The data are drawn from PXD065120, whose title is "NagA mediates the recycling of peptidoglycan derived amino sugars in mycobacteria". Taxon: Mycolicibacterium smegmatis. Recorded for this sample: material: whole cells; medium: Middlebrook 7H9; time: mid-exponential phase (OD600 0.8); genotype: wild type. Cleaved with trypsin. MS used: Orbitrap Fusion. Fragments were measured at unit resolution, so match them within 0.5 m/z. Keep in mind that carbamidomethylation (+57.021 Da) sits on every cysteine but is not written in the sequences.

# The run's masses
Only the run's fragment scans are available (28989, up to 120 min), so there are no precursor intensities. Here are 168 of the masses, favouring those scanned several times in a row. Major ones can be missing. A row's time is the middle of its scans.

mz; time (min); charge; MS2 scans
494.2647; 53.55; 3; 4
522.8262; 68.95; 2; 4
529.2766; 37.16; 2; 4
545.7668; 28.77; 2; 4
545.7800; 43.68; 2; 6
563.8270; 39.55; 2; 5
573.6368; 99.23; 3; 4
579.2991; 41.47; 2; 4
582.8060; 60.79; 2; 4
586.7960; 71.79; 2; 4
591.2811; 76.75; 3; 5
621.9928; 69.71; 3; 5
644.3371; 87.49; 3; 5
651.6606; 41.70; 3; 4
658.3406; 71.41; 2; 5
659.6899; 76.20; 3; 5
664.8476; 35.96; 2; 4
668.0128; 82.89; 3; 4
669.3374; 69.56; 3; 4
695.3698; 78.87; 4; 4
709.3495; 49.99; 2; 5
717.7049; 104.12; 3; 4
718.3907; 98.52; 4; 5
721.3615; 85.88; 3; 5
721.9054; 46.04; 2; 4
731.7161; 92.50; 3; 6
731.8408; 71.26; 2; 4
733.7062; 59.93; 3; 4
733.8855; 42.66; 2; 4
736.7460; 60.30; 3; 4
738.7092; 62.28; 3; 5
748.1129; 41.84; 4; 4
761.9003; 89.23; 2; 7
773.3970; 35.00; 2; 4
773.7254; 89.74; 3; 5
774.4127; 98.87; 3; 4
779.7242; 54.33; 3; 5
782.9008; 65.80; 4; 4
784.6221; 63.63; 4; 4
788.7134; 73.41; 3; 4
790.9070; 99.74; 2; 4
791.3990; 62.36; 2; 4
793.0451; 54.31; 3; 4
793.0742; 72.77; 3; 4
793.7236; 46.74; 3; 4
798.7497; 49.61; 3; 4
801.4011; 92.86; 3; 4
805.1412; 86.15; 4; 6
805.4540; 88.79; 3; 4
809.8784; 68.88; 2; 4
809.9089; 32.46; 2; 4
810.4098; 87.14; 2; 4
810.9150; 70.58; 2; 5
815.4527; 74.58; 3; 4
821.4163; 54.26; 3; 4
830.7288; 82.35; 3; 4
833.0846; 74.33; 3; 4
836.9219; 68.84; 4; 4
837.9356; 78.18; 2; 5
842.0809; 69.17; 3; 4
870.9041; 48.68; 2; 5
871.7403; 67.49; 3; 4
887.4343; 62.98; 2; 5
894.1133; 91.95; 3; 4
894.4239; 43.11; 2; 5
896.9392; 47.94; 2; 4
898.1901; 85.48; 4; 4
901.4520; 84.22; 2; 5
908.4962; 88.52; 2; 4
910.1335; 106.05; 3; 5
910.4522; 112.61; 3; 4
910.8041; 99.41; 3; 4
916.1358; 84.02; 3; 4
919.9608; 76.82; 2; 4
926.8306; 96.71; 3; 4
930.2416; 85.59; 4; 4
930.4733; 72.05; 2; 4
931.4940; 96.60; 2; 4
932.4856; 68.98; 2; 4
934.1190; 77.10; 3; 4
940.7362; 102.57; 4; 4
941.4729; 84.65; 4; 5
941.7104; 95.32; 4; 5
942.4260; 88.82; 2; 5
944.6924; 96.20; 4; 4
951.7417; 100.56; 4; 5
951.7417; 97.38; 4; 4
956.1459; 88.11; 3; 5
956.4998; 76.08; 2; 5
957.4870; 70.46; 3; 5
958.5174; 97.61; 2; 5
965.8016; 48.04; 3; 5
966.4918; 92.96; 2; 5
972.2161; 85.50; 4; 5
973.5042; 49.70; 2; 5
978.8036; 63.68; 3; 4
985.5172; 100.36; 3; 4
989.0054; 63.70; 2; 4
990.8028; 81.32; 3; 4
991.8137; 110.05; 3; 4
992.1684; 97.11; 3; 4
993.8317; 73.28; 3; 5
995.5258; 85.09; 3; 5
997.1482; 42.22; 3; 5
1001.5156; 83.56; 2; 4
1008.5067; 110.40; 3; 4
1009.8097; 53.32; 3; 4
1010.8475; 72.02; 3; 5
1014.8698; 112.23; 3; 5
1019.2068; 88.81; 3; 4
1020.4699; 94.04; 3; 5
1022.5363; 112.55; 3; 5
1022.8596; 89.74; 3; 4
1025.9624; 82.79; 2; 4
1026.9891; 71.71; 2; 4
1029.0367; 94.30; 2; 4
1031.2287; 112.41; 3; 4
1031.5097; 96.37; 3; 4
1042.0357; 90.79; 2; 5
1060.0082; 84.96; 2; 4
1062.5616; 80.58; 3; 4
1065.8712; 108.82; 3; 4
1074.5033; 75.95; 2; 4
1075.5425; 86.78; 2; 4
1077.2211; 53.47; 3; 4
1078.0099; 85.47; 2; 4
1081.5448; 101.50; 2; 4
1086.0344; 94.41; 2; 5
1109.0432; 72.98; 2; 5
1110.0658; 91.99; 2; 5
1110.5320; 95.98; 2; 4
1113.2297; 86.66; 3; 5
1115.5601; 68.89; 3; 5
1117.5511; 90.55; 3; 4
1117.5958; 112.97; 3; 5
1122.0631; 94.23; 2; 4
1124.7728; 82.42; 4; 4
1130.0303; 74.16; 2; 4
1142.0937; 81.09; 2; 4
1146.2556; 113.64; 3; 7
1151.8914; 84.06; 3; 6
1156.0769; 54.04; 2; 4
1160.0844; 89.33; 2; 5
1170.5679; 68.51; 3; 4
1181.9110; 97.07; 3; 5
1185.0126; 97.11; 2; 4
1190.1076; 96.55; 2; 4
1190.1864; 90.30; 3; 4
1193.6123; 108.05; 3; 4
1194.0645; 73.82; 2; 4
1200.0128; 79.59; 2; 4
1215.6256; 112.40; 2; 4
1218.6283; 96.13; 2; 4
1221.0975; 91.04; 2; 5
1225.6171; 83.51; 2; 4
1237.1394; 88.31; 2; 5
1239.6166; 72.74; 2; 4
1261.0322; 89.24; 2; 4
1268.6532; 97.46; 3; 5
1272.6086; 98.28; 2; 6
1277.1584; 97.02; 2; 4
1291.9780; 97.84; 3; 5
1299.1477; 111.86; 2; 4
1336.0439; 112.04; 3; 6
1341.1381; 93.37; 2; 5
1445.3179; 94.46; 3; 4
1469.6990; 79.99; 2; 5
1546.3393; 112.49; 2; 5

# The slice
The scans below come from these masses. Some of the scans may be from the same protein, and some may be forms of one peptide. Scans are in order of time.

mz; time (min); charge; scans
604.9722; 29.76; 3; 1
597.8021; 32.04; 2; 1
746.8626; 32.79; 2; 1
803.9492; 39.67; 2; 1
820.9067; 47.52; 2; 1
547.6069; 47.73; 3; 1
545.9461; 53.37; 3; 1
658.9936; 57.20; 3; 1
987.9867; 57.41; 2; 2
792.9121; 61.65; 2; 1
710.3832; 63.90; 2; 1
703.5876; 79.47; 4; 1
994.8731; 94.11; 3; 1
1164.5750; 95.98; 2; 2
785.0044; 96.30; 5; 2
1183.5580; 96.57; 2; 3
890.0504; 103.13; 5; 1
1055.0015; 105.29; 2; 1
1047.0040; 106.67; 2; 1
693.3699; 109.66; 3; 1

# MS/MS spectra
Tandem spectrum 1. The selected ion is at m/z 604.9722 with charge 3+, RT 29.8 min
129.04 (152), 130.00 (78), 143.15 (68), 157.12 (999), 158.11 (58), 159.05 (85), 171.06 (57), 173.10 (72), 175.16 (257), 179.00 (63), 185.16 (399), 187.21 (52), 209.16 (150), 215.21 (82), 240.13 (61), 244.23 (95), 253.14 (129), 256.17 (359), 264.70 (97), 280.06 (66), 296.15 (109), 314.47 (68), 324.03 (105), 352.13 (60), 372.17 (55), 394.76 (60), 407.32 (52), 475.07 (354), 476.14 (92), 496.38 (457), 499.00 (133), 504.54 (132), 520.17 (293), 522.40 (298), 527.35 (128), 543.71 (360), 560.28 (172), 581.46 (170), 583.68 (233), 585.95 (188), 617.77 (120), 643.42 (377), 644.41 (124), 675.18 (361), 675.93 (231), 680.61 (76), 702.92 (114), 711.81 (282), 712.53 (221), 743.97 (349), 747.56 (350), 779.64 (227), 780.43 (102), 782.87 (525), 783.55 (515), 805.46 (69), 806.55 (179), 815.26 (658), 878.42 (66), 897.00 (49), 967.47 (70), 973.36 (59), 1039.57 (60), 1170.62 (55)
Possible peptides:
1) AIAAHDVEQATDIM[Oxidation]RR (very high, 99%)
Peak annotations: 175.16 = y1 | 296.15 = y4^2+ | 878.42 = y7 | 617.77 = y10^2+ | 675.18 = y11^2+ | 743.97 = y12^2+ | 496.38 = y12^3+ | 779.64 = y13^2+ | 520.17 = y13^3+ | 815.26 = y14^2+ | 543.71 = y14^3+ | 581.46 = y15^3+ | 185.16 = b2 | 256.17 = b3 | 157.12 = a2 or y1-H2O

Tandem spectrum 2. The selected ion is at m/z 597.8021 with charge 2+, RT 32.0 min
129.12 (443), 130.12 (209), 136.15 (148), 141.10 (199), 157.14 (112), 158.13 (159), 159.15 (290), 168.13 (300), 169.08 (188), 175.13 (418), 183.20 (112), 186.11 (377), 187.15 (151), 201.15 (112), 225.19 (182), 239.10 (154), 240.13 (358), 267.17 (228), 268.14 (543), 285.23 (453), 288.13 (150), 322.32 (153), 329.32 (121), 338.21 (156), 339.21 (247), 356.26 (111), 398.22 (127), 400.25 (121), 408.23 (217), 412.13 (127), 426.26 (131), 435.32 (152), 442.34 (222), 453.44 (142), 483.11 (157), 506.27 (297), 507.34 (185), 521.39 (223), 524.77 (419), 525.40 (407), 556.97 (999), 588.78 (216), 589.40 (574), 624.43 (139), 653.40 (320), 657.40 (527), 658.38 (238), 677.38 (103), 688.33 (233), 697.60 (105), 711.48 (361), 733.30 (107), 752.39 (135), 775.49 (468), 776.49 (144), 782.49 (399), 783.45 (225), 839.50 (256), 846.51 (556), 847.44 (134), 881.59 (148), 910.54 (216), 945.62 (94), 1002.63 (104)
Possible peptides:
1) QGVASVM[Oxidation]AIM[Oxidation]R (very high, 99%)
Peak annotations: 175.13 = y1 | 322.32 = y2 | 435.32 = y3 | 506.27 = y4 | 653.40 = y5 | 752.39 = y6 | 839.50 = y7 | 910.54 = y8 | 186.11 = b2 | 285.23 = b3 | 356.26 = b4 | 157.14 = y1-H2O | 168.13 = b2-H2O | 267.17 = b3-H2O | 268.14 = b3-NH3 | 338.21 = b4-H2O | 339.21 = b4-NH3 | 426.26 = b5-NH3 | 158.13 = a2 or y1-NH3 | 588.78 = p-H2O^2+

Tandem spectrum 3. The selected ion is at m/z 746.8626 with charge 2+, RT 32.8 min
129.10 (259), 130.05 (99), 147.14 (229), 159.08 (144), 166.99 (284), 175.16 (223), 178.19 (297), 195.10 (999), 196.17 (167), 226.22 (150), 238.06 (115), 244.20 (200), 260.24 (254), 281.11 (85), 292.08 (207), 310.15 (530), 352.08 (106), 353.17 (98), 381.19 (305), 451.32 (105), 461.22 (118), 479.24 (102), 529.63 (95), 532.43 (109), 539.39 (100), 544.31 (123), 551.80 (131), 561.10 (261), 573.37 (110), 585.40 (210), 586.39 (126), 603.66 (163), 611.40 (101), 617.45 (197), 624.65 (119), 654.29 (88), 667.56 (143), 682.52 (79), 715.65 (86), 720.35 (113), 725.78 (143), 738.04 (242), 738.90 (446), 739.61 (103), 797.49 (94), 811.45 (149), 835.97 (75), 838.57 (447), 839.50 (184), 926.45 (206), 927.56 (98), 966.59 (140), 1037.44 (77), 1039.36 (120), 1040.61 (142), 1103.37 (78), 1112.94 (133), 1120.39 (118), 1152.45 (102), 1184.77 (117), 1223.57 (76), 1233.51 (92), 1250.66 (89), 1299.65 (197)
Possible peptides:
1) GHDAWSEHAELIK (very high, 99%)
Peak annotations: 147.14 = y1 | 260.24 = y2 | 573.37 = y5 | 839.50 = y7 | 926.45 = y8 | 195.10 = b2 | 310.15 = b3 | 381.19 = b4 | 654.29 = b6 | 1120.39 = b10 | 1233.51 = b11 | 617.45 = b11^2+ | 129.10 = y1-H2O | 292.08 = b3-H2O | 1103.37 = b10-NH3 | 738.04 = p-H2O^2+ | 159.08 = immonium W | 927.56 = y8 isotope

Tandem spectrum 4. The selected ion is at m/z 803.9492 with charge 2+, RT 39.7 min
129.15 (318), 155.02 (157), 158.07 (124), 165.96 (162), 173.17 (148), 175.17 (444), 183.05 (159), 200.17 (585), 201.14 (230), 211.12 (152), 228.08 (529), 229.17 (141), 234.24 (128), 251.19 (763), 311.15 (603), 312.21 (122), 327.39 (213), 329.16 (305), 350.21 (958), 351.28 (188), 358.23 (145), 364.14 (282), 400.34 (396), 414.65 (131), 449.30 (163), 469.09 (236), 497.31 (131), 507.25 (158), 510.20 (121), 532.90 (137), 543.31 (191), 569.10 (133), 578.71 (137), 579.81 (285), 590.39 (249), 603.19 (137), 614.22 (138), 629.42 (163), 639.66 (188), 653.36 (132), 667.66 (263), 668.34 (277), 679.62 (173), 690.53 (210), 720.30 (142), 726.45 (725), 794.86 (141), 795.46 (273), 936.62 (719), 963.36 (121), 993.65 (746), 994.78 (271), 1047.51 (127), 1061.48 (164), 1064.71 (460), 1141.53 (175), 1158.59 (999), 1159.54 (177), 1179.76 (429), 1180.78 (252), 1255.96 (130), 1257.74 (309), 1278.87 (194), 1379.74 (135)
Possible peptides:
1) NLTVDAGPLPTKPGAR (very high, 99%)
Peak annotations: 175.17 = y1 | 400.34 = y4 | 629.42 = y6 | 726.45 = y7 | 936.62 = y9 | 469.09 = y9^2+ | 993.65 = y10 | 497.31 = y10^2+ | 1064.71 = y11 | 532.90 = y11^2+ | 1179.76 = y12 | 590.39 = y12^2+ | 1278.87 = y13 | 1379.74 = y14 | 690.53 = y14^2+ | 228.08 = b2 | 329.16 = b3 | 543.31 = b5 | 614.22 = b6 | 158.07 = y1-NH3 | 211.12 = b2-NH3 | 311.15 = b3-H2O | 653.36 = b7-H2O | 200.17 = a2 | 794.86 = p-H2O^2+ | 994.78 = y10 isotope | 1180.78 = y12 isotope

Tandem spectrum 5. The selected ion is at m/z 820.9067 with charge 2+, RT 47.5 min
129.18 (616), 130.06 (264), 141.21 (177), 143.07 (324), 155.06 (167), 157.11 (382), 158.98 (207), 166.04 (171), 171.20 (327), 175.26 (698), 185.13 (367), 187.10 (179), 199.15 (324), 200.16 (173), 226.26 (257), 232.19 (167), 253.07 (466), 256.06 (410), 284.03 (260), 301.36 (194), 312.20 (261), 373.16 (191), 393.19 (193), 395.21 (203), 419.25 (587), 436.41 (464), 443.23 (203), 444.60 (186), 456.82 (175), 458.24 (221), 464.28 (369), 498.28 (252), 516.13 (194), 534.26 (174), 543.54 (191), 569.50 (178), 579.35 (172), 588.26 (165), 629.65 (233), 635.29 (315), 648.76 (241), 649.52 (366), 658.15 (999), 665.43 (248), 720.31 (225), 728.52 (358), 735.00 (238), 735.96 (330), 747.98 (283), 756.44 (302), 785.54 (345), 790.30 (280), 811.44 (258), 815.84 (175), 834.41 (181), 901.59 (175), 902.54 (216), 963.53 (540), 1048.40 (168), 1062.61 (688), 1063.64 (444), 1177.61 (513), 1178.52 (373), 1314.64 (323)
Against scan 1, the neutral mass is about 172.10 Da lighter. Recurring here: that scan's b2, b3 and y1. Moved by the same mass, divided by the ion's charge: scan 1's y12^2+ to 658.15 (y11^2+ here).
Possible peptides:
1) AIAAHDVEQATDIMR (very high, 99%)
Peak annotations: 175.26 = y1 | 419.25 = y3 | 534.26 = y4 | 635.29 = y5 | 834.41 = y7 | 963.53 = y8 | 1062.61 = y9 | 1177.61 = y10 | 1314.64 = y11 | 658.15 = y11^2+ | 785.54 = y14^2+ | 185.13 = b2 | 256.06 = b3 | 464.28 = b5 | 579.35 = b6 | 157.11 = a2 | 1063.64 = y9 isotope | 1178.52 = y10 isotope

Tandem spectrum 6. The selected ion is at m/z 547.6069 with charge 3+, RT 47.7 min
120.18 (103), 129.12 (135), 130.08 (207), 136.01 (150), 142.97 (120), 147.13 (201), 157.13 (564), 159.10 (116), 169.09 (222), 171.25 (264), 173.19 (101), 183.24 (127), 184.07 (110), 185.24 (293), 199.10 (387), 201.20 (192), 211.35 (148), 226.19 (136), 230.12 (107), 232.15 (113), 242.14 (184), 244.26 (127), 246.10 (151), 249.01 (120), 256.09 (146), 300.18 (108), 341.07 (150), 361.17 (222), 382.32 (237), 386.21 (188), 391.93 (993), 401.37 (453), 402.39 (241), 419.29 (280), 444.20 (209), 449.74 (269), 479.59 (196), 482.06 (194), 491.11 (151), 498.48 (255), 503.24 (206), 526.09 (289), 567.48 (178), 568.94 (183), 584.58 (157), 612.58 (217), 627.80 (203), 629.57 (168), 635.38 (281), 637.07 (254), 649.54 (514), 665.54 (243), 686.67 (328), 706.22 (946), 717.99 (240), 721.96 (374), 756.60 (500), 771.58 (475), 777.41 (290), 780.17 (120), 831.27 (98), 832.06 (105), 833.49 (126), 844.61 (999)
Same neutral mass as scan 5, at another charge and at about the same time. Shared peaks include scan 5's b2, b3, y3 and y5.
Possible peptides:
1) AIAAHDVEQATDIMR (high, 95%)
Peak annotations: 419.29 = y3 | 635.38 = y5 | 706.22 = y6 | 185.24 = b2 | 256.09 = b3 | 401.37 = y3-H2O | 157.13 = a2 or y1-H2O

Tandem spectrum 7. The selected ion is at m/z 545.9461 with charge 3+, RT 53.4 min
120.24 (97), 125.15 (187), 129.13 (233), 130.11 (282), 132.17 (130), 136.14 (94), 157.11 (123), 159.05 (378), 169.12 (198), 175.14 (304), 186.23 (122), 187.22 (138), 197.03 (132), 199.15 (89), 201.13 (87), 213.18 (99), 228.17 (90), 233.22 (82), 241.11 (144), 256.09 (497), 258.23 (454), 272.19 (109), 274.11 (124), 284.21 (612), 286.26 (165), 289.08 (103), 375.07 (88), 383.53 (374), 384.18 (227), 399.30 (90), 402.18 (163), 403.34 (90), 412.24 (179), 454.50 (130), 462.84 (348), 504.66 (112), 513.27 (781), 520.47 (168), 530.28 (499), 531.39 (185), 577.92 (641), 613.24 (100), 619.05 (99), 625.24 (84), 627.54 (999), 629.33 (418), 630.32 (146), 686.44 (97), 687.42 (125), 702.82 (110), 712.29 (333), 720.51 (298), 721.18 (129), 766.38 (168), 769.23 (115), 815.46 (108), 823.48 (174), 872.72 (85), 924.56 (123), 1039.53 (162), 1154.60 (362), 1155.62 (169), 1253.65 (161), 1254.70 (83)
Possible peptides:
1) VPWVDDTGHVQINR (very high, 99%)
Peak annotations: 175.14 = y1 | 289.08 = y2 | 402.18 = y3 | 530.28 = y4 | 629.33 = y5 | 766.38 = y6 | 823.48 = y7 | 412.24 = y7^2+ | 924.56 = y8 | 462.84 = y8^2+ | 1039.53 = y9 | 520.47 = y9^2+ | 1154.60 = y10 | 577.92 = y10^2+ | 1253.65 = y11 | 627.54 = y11^2+ | 720.51 = y12^2+ | 197.03 = b2 | 712.29 = b6 | 157.11 = y1-H2O | 169.12 = a2 | 384.18 = y3-H2O or y6^2+ | 513.27 = y13^3+ or y4-NH3 | 159.05 = immonium W | 531.39 = y4 isotope | 630.32 = y5 isotope | 1155.62 = y10 isotope | 1254.70 = y11 isotope

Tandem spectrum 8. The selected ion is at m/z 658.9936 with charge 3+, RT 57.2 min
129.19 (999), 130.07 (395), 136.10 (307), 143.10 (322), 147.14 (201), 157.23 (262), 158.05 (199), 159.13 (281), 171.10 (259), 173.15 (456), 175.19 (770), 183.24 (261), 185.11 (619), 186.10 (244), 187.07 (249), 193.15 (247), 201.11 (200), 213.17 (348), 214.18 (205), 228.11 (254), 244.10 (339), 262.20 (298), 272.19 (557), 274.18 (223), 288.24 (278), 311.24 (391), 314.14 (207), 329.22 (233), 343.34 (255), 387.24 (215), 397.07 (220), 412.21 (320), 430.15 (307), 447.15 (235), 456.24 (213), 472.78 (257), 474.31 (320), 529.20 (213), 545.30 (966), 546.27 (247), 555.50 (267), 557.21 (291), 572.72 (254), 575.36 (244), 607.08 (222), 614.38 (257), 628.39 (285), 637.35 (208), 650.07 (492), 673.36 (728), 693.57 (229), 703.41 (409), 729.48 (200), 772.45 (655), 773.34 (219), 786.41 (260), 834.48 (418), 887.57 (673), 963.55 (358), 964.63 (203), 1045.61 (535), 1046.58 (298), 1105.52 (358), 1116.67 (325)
Possible peptides:
1) AVNAGGVATSALEMQQNASR (high, 90%)
Peak annotations: 175.19 = y1 | 262.20 = y2 | 447.15 = y4 | 575.36 = y5 | 288.24 = y5^2+ | 703.41 = y6 | 834.48 = y7 | 963.55 = y8 | 171.10 = b2 | 157.23 = y1-H2O | 143.10 = a2 | 964.63 = y8 isotope

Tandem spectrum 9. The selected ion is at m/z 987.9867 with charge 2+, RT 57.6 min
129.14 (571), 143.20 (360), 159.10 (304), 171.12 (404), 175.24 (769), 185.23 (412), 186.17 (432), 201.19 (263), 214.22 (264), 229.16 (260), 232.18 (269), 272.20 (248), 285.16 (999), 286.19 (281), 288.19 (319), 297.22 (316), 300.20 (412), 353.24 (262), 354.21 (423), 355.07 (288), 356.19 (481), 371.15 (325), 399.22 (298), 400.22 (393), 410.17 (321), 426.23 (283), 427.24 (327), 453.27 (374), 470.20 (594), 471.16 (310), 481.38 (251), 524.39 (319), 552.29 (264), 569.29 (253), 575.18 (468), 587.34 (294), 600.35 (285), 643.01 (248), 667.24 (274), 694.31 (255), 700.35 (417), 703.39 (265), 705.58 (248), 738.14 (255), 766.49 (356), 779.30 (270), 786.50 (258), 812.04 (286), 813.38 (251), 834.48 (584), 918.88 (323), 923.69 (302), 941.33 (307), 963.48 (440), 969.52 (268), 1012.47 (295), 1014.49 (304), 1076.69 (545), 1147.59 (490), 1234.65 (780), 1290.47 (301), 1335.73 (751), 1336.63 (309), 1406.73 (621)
Same neutral mass as scan 8, in a different charge state and at about the same time. The peaks in common include that scan's b2, y1, y6, y7 and y8.
Possible peptides:
1) AVNAGGVATSALEMQQNASR (very high, 99%)
Peak annotations: 175.24 = y1 | 703.39 = y6 | 834.48 = y7 | 963.48 = y8 | 1076.69 = y9 | 1147.59 = y10 | 1234.65 = y11 | 1335.73 = y12 | 1406.73 = y13 | 171.12 = b2 | 285.16 = b3 | 356.19 = b4 | 470.20 = b6 | 569.29 = b7 | 1012.47 = b12 | 453.27 = b6-NH3 | 552.29 = b7-NH3 | 143.20 = a2 | 1336.63 = y12 isotope

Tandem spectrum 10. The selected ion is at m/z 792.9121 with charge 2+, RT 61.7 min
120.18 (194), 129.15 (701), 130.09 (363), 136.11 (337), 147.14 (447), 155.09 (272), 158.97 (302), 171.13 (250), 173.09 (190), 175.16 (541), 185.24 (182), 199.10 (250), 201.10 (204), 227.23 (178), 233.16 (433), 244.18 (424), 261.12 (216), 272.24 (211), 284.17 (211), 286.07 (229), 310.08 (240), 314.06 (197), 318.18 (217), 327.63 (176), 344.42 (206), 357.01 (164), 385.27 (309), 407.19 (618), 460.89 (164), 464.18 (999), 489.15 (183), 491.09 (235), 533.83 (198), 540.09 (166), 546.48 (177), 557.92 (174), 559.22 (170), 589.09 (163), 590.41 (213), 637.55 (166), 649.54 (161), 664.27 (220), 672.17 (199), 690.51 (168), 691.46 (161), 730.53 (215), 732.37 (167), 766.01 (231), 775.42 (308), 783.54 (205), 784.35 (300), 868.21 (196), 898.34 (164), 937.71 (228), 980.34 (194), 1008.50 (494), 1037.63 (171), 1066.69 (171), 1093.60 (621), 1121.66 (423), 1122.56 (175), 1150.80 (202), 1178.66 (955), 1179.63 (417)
Possible peptides:
1) GFRVEFNSALGPYK (very high, 99%)
Peak annotations: 147.14 = y1 | 310.08 = y2 | 407.19 = y3 | 464.18 = y4 | 589.09 = b5 | 1008.50 = b9 | 1121.66 = b10 | 1178.66 = b11 | 129.15 = y1-H2O | 784.35 = p-H2O^2+ | 120.18 = immonium F | 136.11 = immonium Y | 1122.56 = b10 isotope | 1179.63 = b11 isotope

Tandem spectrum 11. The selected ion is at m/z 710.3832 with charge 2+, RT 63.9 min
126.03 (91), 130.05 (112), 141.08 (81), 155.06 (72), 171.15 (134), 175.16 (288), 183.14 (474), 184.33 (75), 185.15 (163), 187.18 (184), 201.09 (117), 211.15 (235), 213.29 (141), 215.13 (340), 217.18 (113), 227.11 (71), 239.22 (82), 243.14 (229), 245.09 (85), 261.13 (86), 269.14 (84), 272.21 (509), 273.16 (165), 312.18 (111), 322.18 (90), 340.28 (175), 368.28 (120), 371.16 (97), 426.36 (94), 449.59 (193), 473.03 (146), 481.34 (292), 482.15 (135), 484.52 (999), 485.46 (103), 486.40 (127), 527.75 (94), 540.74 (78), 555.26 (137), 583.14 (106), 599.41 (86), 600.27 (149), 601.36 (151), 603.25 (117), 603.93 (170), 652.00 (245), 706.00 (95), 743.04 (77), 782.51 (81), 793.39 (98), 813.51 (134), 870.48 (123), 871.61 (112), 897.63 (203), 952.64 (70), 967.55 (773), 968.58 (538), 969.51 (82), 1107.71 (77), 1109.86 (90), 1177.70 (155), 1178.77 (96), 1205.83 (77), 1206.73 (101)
Possible peptides:
1) ELPLPGNVNPVDR (very high, 99%)
Peak annotations: 175.16 = y1 | 486.40 = y4 | 600.27 = y5 | 813.51 = y7 | 870.48 = y8 | 967.55 = y9 | 484.52 = y9^2+ | 540.74 = y10^2+ | 1177.70 = y11 | 243.14 = b2 | 340.28 = b3 | 272.21 = y2-H2O | 322.18 = b3-H2O | 215.13 = a2 | 312.18 = a3 | 968.58 = y9 isotope | 1178.77 = y11 isotope

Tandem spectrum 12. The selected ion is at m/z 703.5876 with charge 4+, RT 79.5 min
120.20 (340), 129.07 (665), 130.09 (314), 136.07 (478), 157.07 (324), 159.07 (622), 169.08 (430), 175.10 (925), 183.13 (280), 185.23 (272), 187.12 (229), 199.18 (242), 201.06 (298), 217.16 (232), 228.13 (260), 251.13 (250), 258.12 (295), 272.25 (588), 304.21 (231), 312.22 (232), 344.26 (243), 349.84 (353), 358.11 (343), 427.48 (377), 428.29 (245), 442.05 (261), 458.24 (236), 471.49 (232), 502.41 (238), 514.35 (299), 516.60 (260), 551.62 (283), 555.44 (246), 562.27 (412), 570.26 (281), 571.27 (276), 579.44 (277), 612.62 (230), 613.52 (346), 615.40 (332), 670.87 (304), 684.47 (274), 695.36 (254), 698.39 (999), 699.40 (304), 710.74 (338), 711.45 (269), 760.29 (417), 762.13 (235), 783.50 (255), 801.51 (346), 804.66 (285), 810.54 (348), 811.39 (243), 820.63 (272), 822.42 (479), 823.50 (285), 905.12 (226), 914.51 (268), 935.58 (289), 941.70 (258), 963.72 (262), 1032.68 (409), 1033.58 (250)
Possible peptides: unassigned

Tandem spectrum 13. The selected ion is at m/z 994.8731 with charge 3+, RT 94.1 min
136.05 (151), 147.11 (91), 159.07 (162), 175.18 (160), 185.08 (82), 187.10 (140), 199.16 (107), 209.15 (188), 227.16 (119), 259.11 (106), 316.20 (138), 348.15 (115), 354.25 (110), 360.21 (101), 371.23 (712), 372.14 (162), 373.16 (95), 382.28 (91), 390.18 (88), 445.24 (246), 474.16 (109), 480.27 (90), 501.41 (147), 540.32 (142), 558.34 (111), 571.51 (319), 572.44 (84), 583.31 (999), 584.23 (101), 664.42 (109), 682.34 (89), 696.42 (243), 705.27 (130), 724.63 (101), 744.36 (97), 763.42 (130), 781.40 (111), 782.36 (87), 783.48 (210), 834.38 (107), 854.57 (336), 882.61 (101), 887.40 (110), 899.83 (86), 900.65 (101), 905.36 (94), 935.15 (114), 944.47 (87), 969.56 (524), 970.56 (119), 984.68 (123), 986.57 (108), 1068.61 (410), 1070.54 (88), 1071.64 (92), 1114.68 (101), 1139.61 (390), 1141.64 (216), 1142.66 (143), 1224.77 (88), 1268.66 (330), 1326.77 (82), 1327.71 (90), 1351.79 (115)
Possible peptides:
1) HASLATTVYGLGTVDGINAAGLGVHALYLK (high, 90%)
Peak annotations: 147.11 = y1 | 744.36 = y6 | 900.65 = y8 | 1141.64 = y11 | 1326.77 = y13 | 935.15 = y19^2+ | 209.15 = b2 | 480.27 = b5 | 682.34 = b7 | 781.40 = b8 | 944.47 = b9 | 501.41 = b10^2+ | 1114.68 = b11 | 854.57 = b27^3+ | 882.61 = y8-H2O | 763.42 = b8-H2O or b16-H2O^2+ | 1070.54 = y10 or b23^2+ | 136.05 = immonium Y | 1142.66 = y11 isotope

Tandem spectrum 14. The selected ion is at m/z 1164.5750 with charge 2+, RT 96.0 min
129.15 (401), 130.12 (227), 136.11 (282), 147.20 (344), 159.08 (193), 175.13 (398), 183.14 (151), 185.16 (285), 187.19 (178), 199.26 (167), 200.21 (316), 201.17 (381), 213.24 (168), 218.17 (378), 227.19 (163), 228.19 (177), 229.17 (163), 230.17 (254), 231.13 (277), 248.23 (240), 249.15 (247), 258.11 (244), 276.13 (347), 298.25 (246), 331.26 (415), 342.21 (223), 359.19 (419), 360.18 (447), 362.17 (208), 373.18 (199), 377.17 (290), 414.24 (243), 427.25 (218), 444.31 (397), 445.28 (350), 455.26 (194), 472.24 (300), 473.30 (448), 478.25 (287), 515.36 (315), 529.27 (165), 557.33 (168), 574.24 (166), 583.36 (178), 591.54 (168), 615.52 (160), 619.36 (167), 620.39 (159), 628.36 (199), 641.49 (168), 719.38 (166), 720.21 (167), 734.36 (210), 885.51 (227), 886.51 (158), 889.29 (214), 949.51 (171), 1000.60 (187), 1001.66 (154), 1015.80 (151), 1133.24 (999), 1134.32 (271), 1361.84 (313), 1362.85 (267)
Possible peptides:
1) QFTLM[Oxidation]TNDPTYDEQLALLAK (very high, 99%)
Peak annotations: 147.20 = y1 | 218.17 = y2 | 331.26 = y3 | 444.31 = y4 | 515.36 = y5 | 628.36 = y6 | 885.51 = y8 | 1000.60 = y9 | 1361.84 = y12 | 276.13 = b2 | 377.17 = b3 | 129.15 = y1-H2O | 200.21 = y2-H2O | 201.17 = y2-NH3 | 258.11 = b2-H2O | 359.19 = b3-H2O | 360.18 = b3-NH3 | 472.24 = b4-H2O | 473.30 = b4-NH3 | 619.36 = b5-H2O | 949.51 = b8-H2O | 248.23 = a2 | 136.11 = immonium Y | 886.51 = y8 isotope | 1362.85 = y12 isotope

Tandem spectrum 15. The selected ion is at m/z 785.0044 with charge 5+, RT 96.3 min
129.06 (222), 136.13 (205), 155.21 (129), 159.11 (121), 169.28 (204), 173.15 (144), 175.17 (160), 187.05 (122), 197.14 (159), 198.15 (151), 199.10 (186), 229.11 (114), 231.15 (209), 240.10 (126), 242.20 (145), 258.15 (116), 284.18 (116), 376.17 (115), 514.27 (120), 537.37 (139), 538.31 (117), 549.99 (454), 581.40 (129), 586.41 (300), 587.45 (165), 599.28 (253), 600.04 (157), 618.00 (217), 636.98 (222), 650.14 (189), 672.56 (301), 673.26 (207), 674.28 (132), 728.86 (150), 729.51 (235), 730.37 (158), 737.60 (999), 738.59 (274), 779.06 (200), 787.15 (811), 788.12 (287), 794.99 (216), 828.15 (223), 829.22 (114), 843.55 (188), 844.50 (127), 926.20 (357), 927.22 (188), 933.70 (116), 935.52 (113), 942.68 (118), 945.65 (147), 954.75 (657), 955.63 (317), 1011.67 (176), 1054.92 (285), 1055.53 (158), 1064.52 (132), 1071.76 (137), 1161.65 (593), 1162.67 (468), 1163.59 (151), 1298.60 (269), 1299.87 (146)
Possible peptides:
1) NGGEKEFHQAVFEVLQSLGPVVEKHPEYADNAIIR (very high, 99%)
Peak annotations: 175.17 = y1 | 586.41 = y5 | 935.52 = y8 | 1064.52 = y9 | 1161.65 = y10 | 581.40 = y10^2+ | 1298.60 = y11 | 650.14 = y11^2+ | 828.15 = y14^2+ | 926.20 = y16^2+ | 954.75 = y17^2+ | 636.98 = y17^3+ | 1054.92 = y19^2+ | 229.11 = b3 | 514.27 = b9^2+ | 549.99 = b10^2+ | 599.28 = b11^2+ | 737.60 = b13^2+ | 787.15 = b14^2+ | 843.55 = b15^2+ | 136.13 = immonium Y | 1162.67 = y10 isotope

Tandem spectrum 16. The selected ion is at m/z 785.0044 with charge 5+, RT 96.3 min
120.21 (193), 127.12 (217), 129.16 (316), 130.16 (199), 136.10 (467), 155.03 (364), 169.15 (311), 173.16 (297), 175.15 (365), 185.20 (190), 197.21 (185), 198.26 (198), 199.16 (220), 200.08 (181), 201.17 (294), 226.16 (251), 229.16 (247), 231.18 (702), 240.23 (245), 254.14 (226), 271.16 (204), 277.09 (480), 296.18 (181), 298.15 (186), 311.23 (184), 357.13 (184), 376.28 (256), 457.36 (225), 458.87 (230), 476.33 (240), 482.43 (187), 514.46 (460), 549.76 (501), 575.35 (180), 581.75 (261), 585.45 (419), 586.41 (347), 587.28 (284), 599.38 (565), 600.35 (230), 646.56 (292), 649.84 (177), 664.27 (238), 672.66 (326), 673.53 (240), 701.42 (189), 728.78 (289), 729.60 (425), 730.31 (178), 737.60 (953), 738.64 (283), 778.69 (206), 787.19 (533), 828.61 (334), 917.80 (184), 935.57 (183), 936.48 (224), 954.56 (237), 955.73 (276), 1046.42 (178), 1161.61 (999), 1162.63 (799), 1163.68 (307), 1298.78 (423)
Same precursor as scan 15 and at about the same time. Shared peaks include scan 15's b13^2+, b14^2+, y1, y8, y10, y11, y11^2+ and y17^2+.
Possible peptides:
1) NGGEKEFHQAVFEVLQSLGPVVEKHPEYADNAIIR (very high, 99%)
Peak annotations: 175.15 = y1 | 701.42 = y6 | 935.57 = y8 | 1161.61 = y10 | 1298.78 = y11 | 649.84 = y11^2+ | 778.69 = y13^2+ | 954.56 = y17^2+ | 229.16 = b3 | 514.46 = b9^2+ | 549.76 = b10^2+ | 599.38 = b11^2+ | 737.60 = b13^2+ | 787.19 = b14^2+ | 271.16 = y2-NH3 | 155.03 = b2-NH3 | 201.17 = a3 or y3^2+ | 120.21 = immonium F | 136.10 = immonium Y | 1162.63 = y10 isotope

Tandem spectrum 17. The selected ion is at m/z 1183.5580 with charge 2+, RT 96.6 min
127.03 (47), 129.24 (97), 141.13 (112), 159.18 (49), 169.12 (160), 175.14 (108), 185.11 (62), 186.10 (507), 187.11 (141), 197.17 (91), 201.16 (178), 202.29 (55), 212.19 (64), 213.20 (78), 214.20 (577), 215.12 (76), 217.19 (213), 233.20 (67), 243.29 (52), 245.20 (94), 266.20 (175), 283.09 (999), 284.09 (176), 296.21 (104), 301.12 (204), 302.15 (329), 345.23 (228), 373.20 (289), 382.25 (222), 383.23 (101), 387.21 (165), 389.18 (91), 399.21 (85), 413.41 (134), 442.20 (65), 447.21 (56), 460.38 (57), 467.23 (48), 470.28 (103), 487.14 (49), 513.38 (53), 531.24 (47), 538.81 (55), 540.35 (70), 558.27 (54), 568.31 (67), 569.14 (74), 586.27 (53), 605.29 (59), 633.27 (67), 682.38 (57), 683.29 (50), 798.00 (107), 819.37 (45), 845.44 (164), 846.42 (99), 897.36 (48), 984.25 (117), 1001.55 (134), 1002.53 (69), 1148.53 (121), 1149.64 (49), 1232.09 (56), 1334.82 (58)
Possible peptides:
1) NVSVPFGAPYGEFGVYNTEYR (very high, 99%)
Peak annotations: 175.14 = y1 | 467.23 = y3 | 568.31 = y4 | 682.38 = y5 | 845.44 = y6 | 1001.55 = y8 | 1148.53 = y9 | 798.00 = y13^2+ | 984.25 = y17^2+ | 214.20 = b2 | 301.12 = b3 | 197.17 = b2-NH3 | 283.09 = b3-H2O | 382.25 = b4-H2O | 186.10 = a2 | 846.42 = y6 isotope | 1002.53 = y8 isotope | 1149.64 = y9 isotope

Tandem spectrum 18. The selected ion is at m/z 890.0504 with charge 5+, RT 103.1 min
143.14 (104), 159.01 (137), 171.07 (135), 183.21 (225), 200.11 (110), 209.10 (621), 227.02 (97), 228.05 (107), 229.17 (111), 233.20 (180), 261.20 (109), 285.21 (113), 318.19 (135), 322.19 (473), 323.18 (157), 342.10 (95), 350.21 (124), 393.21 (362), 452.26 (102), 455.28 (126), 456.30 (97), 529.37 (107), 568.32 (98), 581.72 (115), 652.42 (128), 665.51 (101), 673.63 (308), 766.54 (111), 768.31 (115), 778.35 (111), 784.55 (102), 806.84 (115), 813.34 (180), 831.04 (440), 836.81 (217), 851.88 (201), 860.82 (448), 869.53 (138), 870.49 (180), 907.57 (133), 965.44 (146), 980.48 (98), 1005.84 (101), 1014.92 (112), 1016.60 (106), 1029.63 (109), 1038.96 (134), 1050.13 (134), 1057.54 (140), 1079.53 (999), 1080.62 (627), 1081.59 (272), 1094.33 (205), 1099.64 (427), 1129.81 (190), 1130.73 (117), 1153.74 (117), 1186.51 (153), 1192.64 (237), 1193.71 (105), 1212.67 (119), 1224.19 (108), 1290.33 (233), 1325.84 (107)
Possible peptides:
1) AHLAPYLPGHPLADELSDDHTVSAAPYGSASILPITWMYIR (high, 90%)
Peak annotations: 768.31 = y5 | 869.53 = y6 | 1079.53 = y8 | 1192.64 = y9 | 209.10 = b2 | 322.19 = b3 | 393.21 = b4 | 766.54 = b7 | 1057.54 = b10 | 529.37 = b10^2+ | 813.34 = b23^3+ | 1290.33 = b25^2+ | 860.82 = b25^3+ | 965.44 = y7-NH3 | 159.01 = immonium W | 1080.62 = y8 isotope | 1193.71 = y9 isotope

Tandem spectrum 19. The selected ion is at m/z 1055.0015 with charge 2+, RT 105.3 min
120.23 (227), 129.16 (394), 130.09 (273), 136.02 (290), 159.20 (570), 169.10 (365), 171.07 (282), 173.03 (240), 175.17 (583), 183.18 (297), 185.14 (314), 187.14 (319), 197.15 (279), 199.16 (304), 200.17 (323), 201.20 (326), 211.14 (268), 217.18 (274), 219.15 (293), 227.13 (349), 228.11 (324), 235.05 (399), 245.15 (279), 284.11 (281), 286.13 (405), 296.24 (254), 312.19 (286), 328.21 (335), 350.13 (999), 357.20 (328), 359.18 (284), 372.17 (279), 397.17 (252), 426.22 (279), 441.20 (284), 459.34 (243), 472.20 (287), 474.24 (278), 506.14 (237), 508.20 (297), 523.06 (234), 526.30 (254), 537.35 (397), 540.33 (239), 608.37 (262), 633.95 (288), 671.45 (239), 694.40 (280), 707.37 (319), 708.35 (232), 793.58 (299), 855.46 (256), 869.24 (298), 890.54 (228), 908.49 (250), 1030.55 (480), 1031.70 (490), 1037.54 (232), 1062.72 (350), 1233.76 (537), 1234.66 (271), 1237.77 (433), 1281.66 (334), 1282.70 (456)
Possible peptides:
1) SM[Oxidation]DWPESTEPLIVAFASGR (high, 90%)
Peak annotations: 175.17 = y1 | 537.35 = y5 | 608.37 = y6 | 707.37 = y7 | 1030.55 = y10 | 235.05 = b2 | 350.13 = b3 | 372.17 = y4-H2O | 217.18 = b2-H2O | 508.20 = a4 | 120.23 = immonium F | 159.20 = immonium W

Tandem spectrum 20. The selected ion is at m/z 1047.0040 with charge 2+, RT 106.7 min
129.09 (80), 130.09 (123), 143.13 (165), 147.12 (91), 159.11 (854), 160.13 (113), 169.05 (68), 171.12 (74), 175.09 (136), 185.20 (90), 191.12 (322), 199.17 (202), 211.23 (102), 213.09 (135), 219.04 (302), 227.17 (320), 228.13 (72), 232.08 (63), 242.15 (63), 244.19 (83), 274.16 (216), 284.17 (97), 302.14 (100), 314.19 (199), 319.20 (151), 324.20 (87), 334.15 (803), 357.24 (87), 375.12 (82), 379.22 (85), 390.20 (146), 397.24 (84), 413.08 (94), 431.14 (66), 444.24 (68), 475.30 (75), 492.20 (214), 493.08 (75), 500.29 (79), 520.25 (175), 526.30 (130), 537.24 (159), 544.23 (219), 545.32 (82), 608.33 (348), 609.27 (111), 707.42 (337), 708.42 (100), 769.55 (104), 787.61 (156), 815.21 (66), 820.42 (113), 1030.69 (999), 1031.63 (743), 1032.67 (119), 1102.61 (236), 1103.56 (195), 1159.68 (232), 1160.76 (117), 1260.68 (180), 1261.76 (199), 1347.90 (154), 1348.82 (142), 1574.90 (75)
Compared with scan 19, the neutral mass is about 16.00 Da lighter. The peaks in common include that scan's y1, y5, y6, y7 and y10. Moved by the same mass: that scan's b2 to 219.04, b3 to 334.15.
Possible peptides:
1) SMDWPESTEPLIVAFASGR (very high, 99%)
Peak annotations: 175.09 = y1 | 232.08 = y2 | 319.20 = y3 | 390.20 = y4 | 537.24 = y5 | 608.33 = y6 | 707.42 = y7 | 820.42 = y8 | 1030.69 = y10 | 1159.68 = y11 | 1260.68 = y12 | 1347.90 = y13 | 787.61 = y15^2+ | 219.04 = b2 | 334.15 = b3 | 520.25 = b4 | 302.14 = y3-NH3 | 815.21 = b7-H2O | 191.12 = a2 | 492.20 = a4 | 159.11 = immonium W | 609.27 = y6 isotope | 708.42 = y7 isotope | 1031.63 = y10 isotope | 1160.76 = y11 isotope | 1348.82 = y13 isotope

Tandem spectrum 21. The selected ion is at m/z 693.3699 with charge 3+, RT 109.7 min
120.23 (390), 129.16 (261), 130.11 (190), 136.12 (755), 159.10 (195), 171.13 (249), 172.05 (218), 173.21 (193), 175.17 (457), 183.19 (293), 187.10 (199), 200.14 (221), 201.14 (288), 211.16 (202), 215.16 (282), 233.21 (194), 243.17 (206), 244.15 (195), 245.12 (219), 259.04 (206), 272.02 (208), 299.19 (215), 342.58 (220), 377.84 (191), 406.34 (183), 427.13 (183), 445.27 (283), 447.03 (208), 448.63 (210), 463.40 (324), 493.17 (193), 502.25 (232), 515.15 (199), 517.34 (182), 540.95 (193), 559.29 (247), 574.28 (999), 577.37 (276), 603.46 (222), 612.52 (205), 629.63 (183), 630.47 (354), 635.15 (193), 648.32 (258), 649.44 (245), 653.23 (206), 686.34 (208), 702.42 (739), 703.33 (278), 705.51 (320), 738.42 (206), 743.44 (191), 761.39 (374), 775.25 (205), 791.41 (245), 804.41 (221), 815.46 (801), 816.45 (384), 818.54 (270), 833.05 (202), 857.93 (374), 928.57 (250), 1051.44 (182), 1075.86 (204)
Possible peptides:
1) QAVYDAIIEM[Oxidation]IIQGTLQR (very high, 99%)
Peak annotations: 175.17 = y1 | 517.34 = y4 | 574.28 = y5 | 702.42 = y6 | 815.46 = y7 | 928.57 = y8 | 200.14 = b2 | 299.19 = b3 | 577.37 = b5 | 648.32 = b6 | 761.39 = b7 | 502.25 = b9^2+ | 445.27 = b4-NH3 | 559.29 = b5-H2O | 136.12 = immonium Y | 703.33 = y6 isotope | 816.45 = y7 isotope

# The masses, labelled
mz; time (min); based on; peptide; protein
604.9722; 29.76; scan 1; AIAAHDVEQATDIM[Oxidation]RR; GntR-family transcriptional regulator (I7G2L2)
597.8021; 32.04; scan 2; QGVASVM[Oxidation]AIM[Oxidation]R; Choloylglycine hydrolase, putative (A0R3F5)
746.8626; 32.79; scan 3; GHDAWSEHAELIK; GntR-family transcriptional regulator (I7G2L2)
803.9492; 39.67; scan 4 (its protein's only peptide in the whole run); NLTVDAGPLPTKPGAR; MOSC domain protein (I7FE72) (rests on one peptide)
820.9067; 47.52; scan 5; AIAAHDVEQATDIMR; GntR-family transcriptional regulator (I7G2L2)
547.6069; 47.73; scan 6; AIAAHDVEQATDIMR; GntR-family transcriptional regulator (I7G2L2)
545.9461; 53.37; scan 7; VPWVDDTGHVQINR; Glutamate dehydrogenase (I7GFB9)
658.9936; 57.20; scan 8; AVNAGGVATSALEMQQNASR; Glutamate dehydrogenase (I7GFB9)
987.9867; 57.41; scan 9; AVNAGGVATSALEMQQNASR; Glutamate dehydrogenase (I7GFB9)
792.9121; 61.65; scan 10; GFRVEFNSALGPYK; Glutamate dehydrogenase (I7GFB9)
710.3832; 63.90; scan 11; ELPLPGNVNPVDR; Choloylglycine hydrolase, putative (A0R3F5)
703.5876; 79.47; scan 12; unassigned; -
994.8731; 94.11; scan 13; HASLATTVYGLGTVDGINAAGLGVHALYLK; Choloylglycine hydrolase, putative (A0R3F5)
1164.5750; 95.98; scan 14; QFTLM[Oxidation]TNDPTYDEQLALLAK; Choloylglycine hydrolase, putative (A0R3F5)
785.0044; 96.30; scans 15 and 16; NGGEKEFHQAVFEVLQSLGPVVEKHPEYADNAIIR; Glutamate dehydrogenase (I7GFB9)
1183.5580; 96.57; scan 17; NVSVPFGAPYGEFGVYNTEYR; Choloylglycine hydrolase, putative (A0R3F5)
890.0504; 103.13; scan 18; AHLAPYLPGHPLADELSDDHTVSAAPYGSASILPITWMYIR; -
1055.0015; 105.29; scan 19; SM[Oxidation]DWPESTEPLIVAFASGR; Choloylglycine hydrolase, putative (A0R3F5)
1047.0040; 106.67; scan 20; SMDWPESTEPLIVAFASGR; Choloylglycine hydrolase, putative (A0R3F5)
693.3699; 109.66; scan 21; QAVYDAIIEM[Oxidation]IIQGTLQR; GntR-family transcriptional regulator (I7G2L2)

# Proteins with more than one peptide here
- Scans 1, 3, 5, 6 and 21: 4 peptides of GntR-family transcriptional regulator (MSMEI_0163, I7G2L2). These scans cover residues 87-104 and 247-275 of its 295 residues.
- Scans 2, 11, 13, 14, 17, 19 and 20: 6 peptides of Choloylglycine hydrolase, putative (MSMEG_5454, A0R3F5). These scans cover residues 19-37, 61-90, 172-191, 200-212 and 231-262 of its 323 residues.
- Scans 7, 8, 9, 10, 15 and 16: 4 peptides of Glutamate dehydrogenase (MSMEI_5292, I7GFB9). These scans cover residues 19-53, 66-93 and 372-391 of its 449 residues.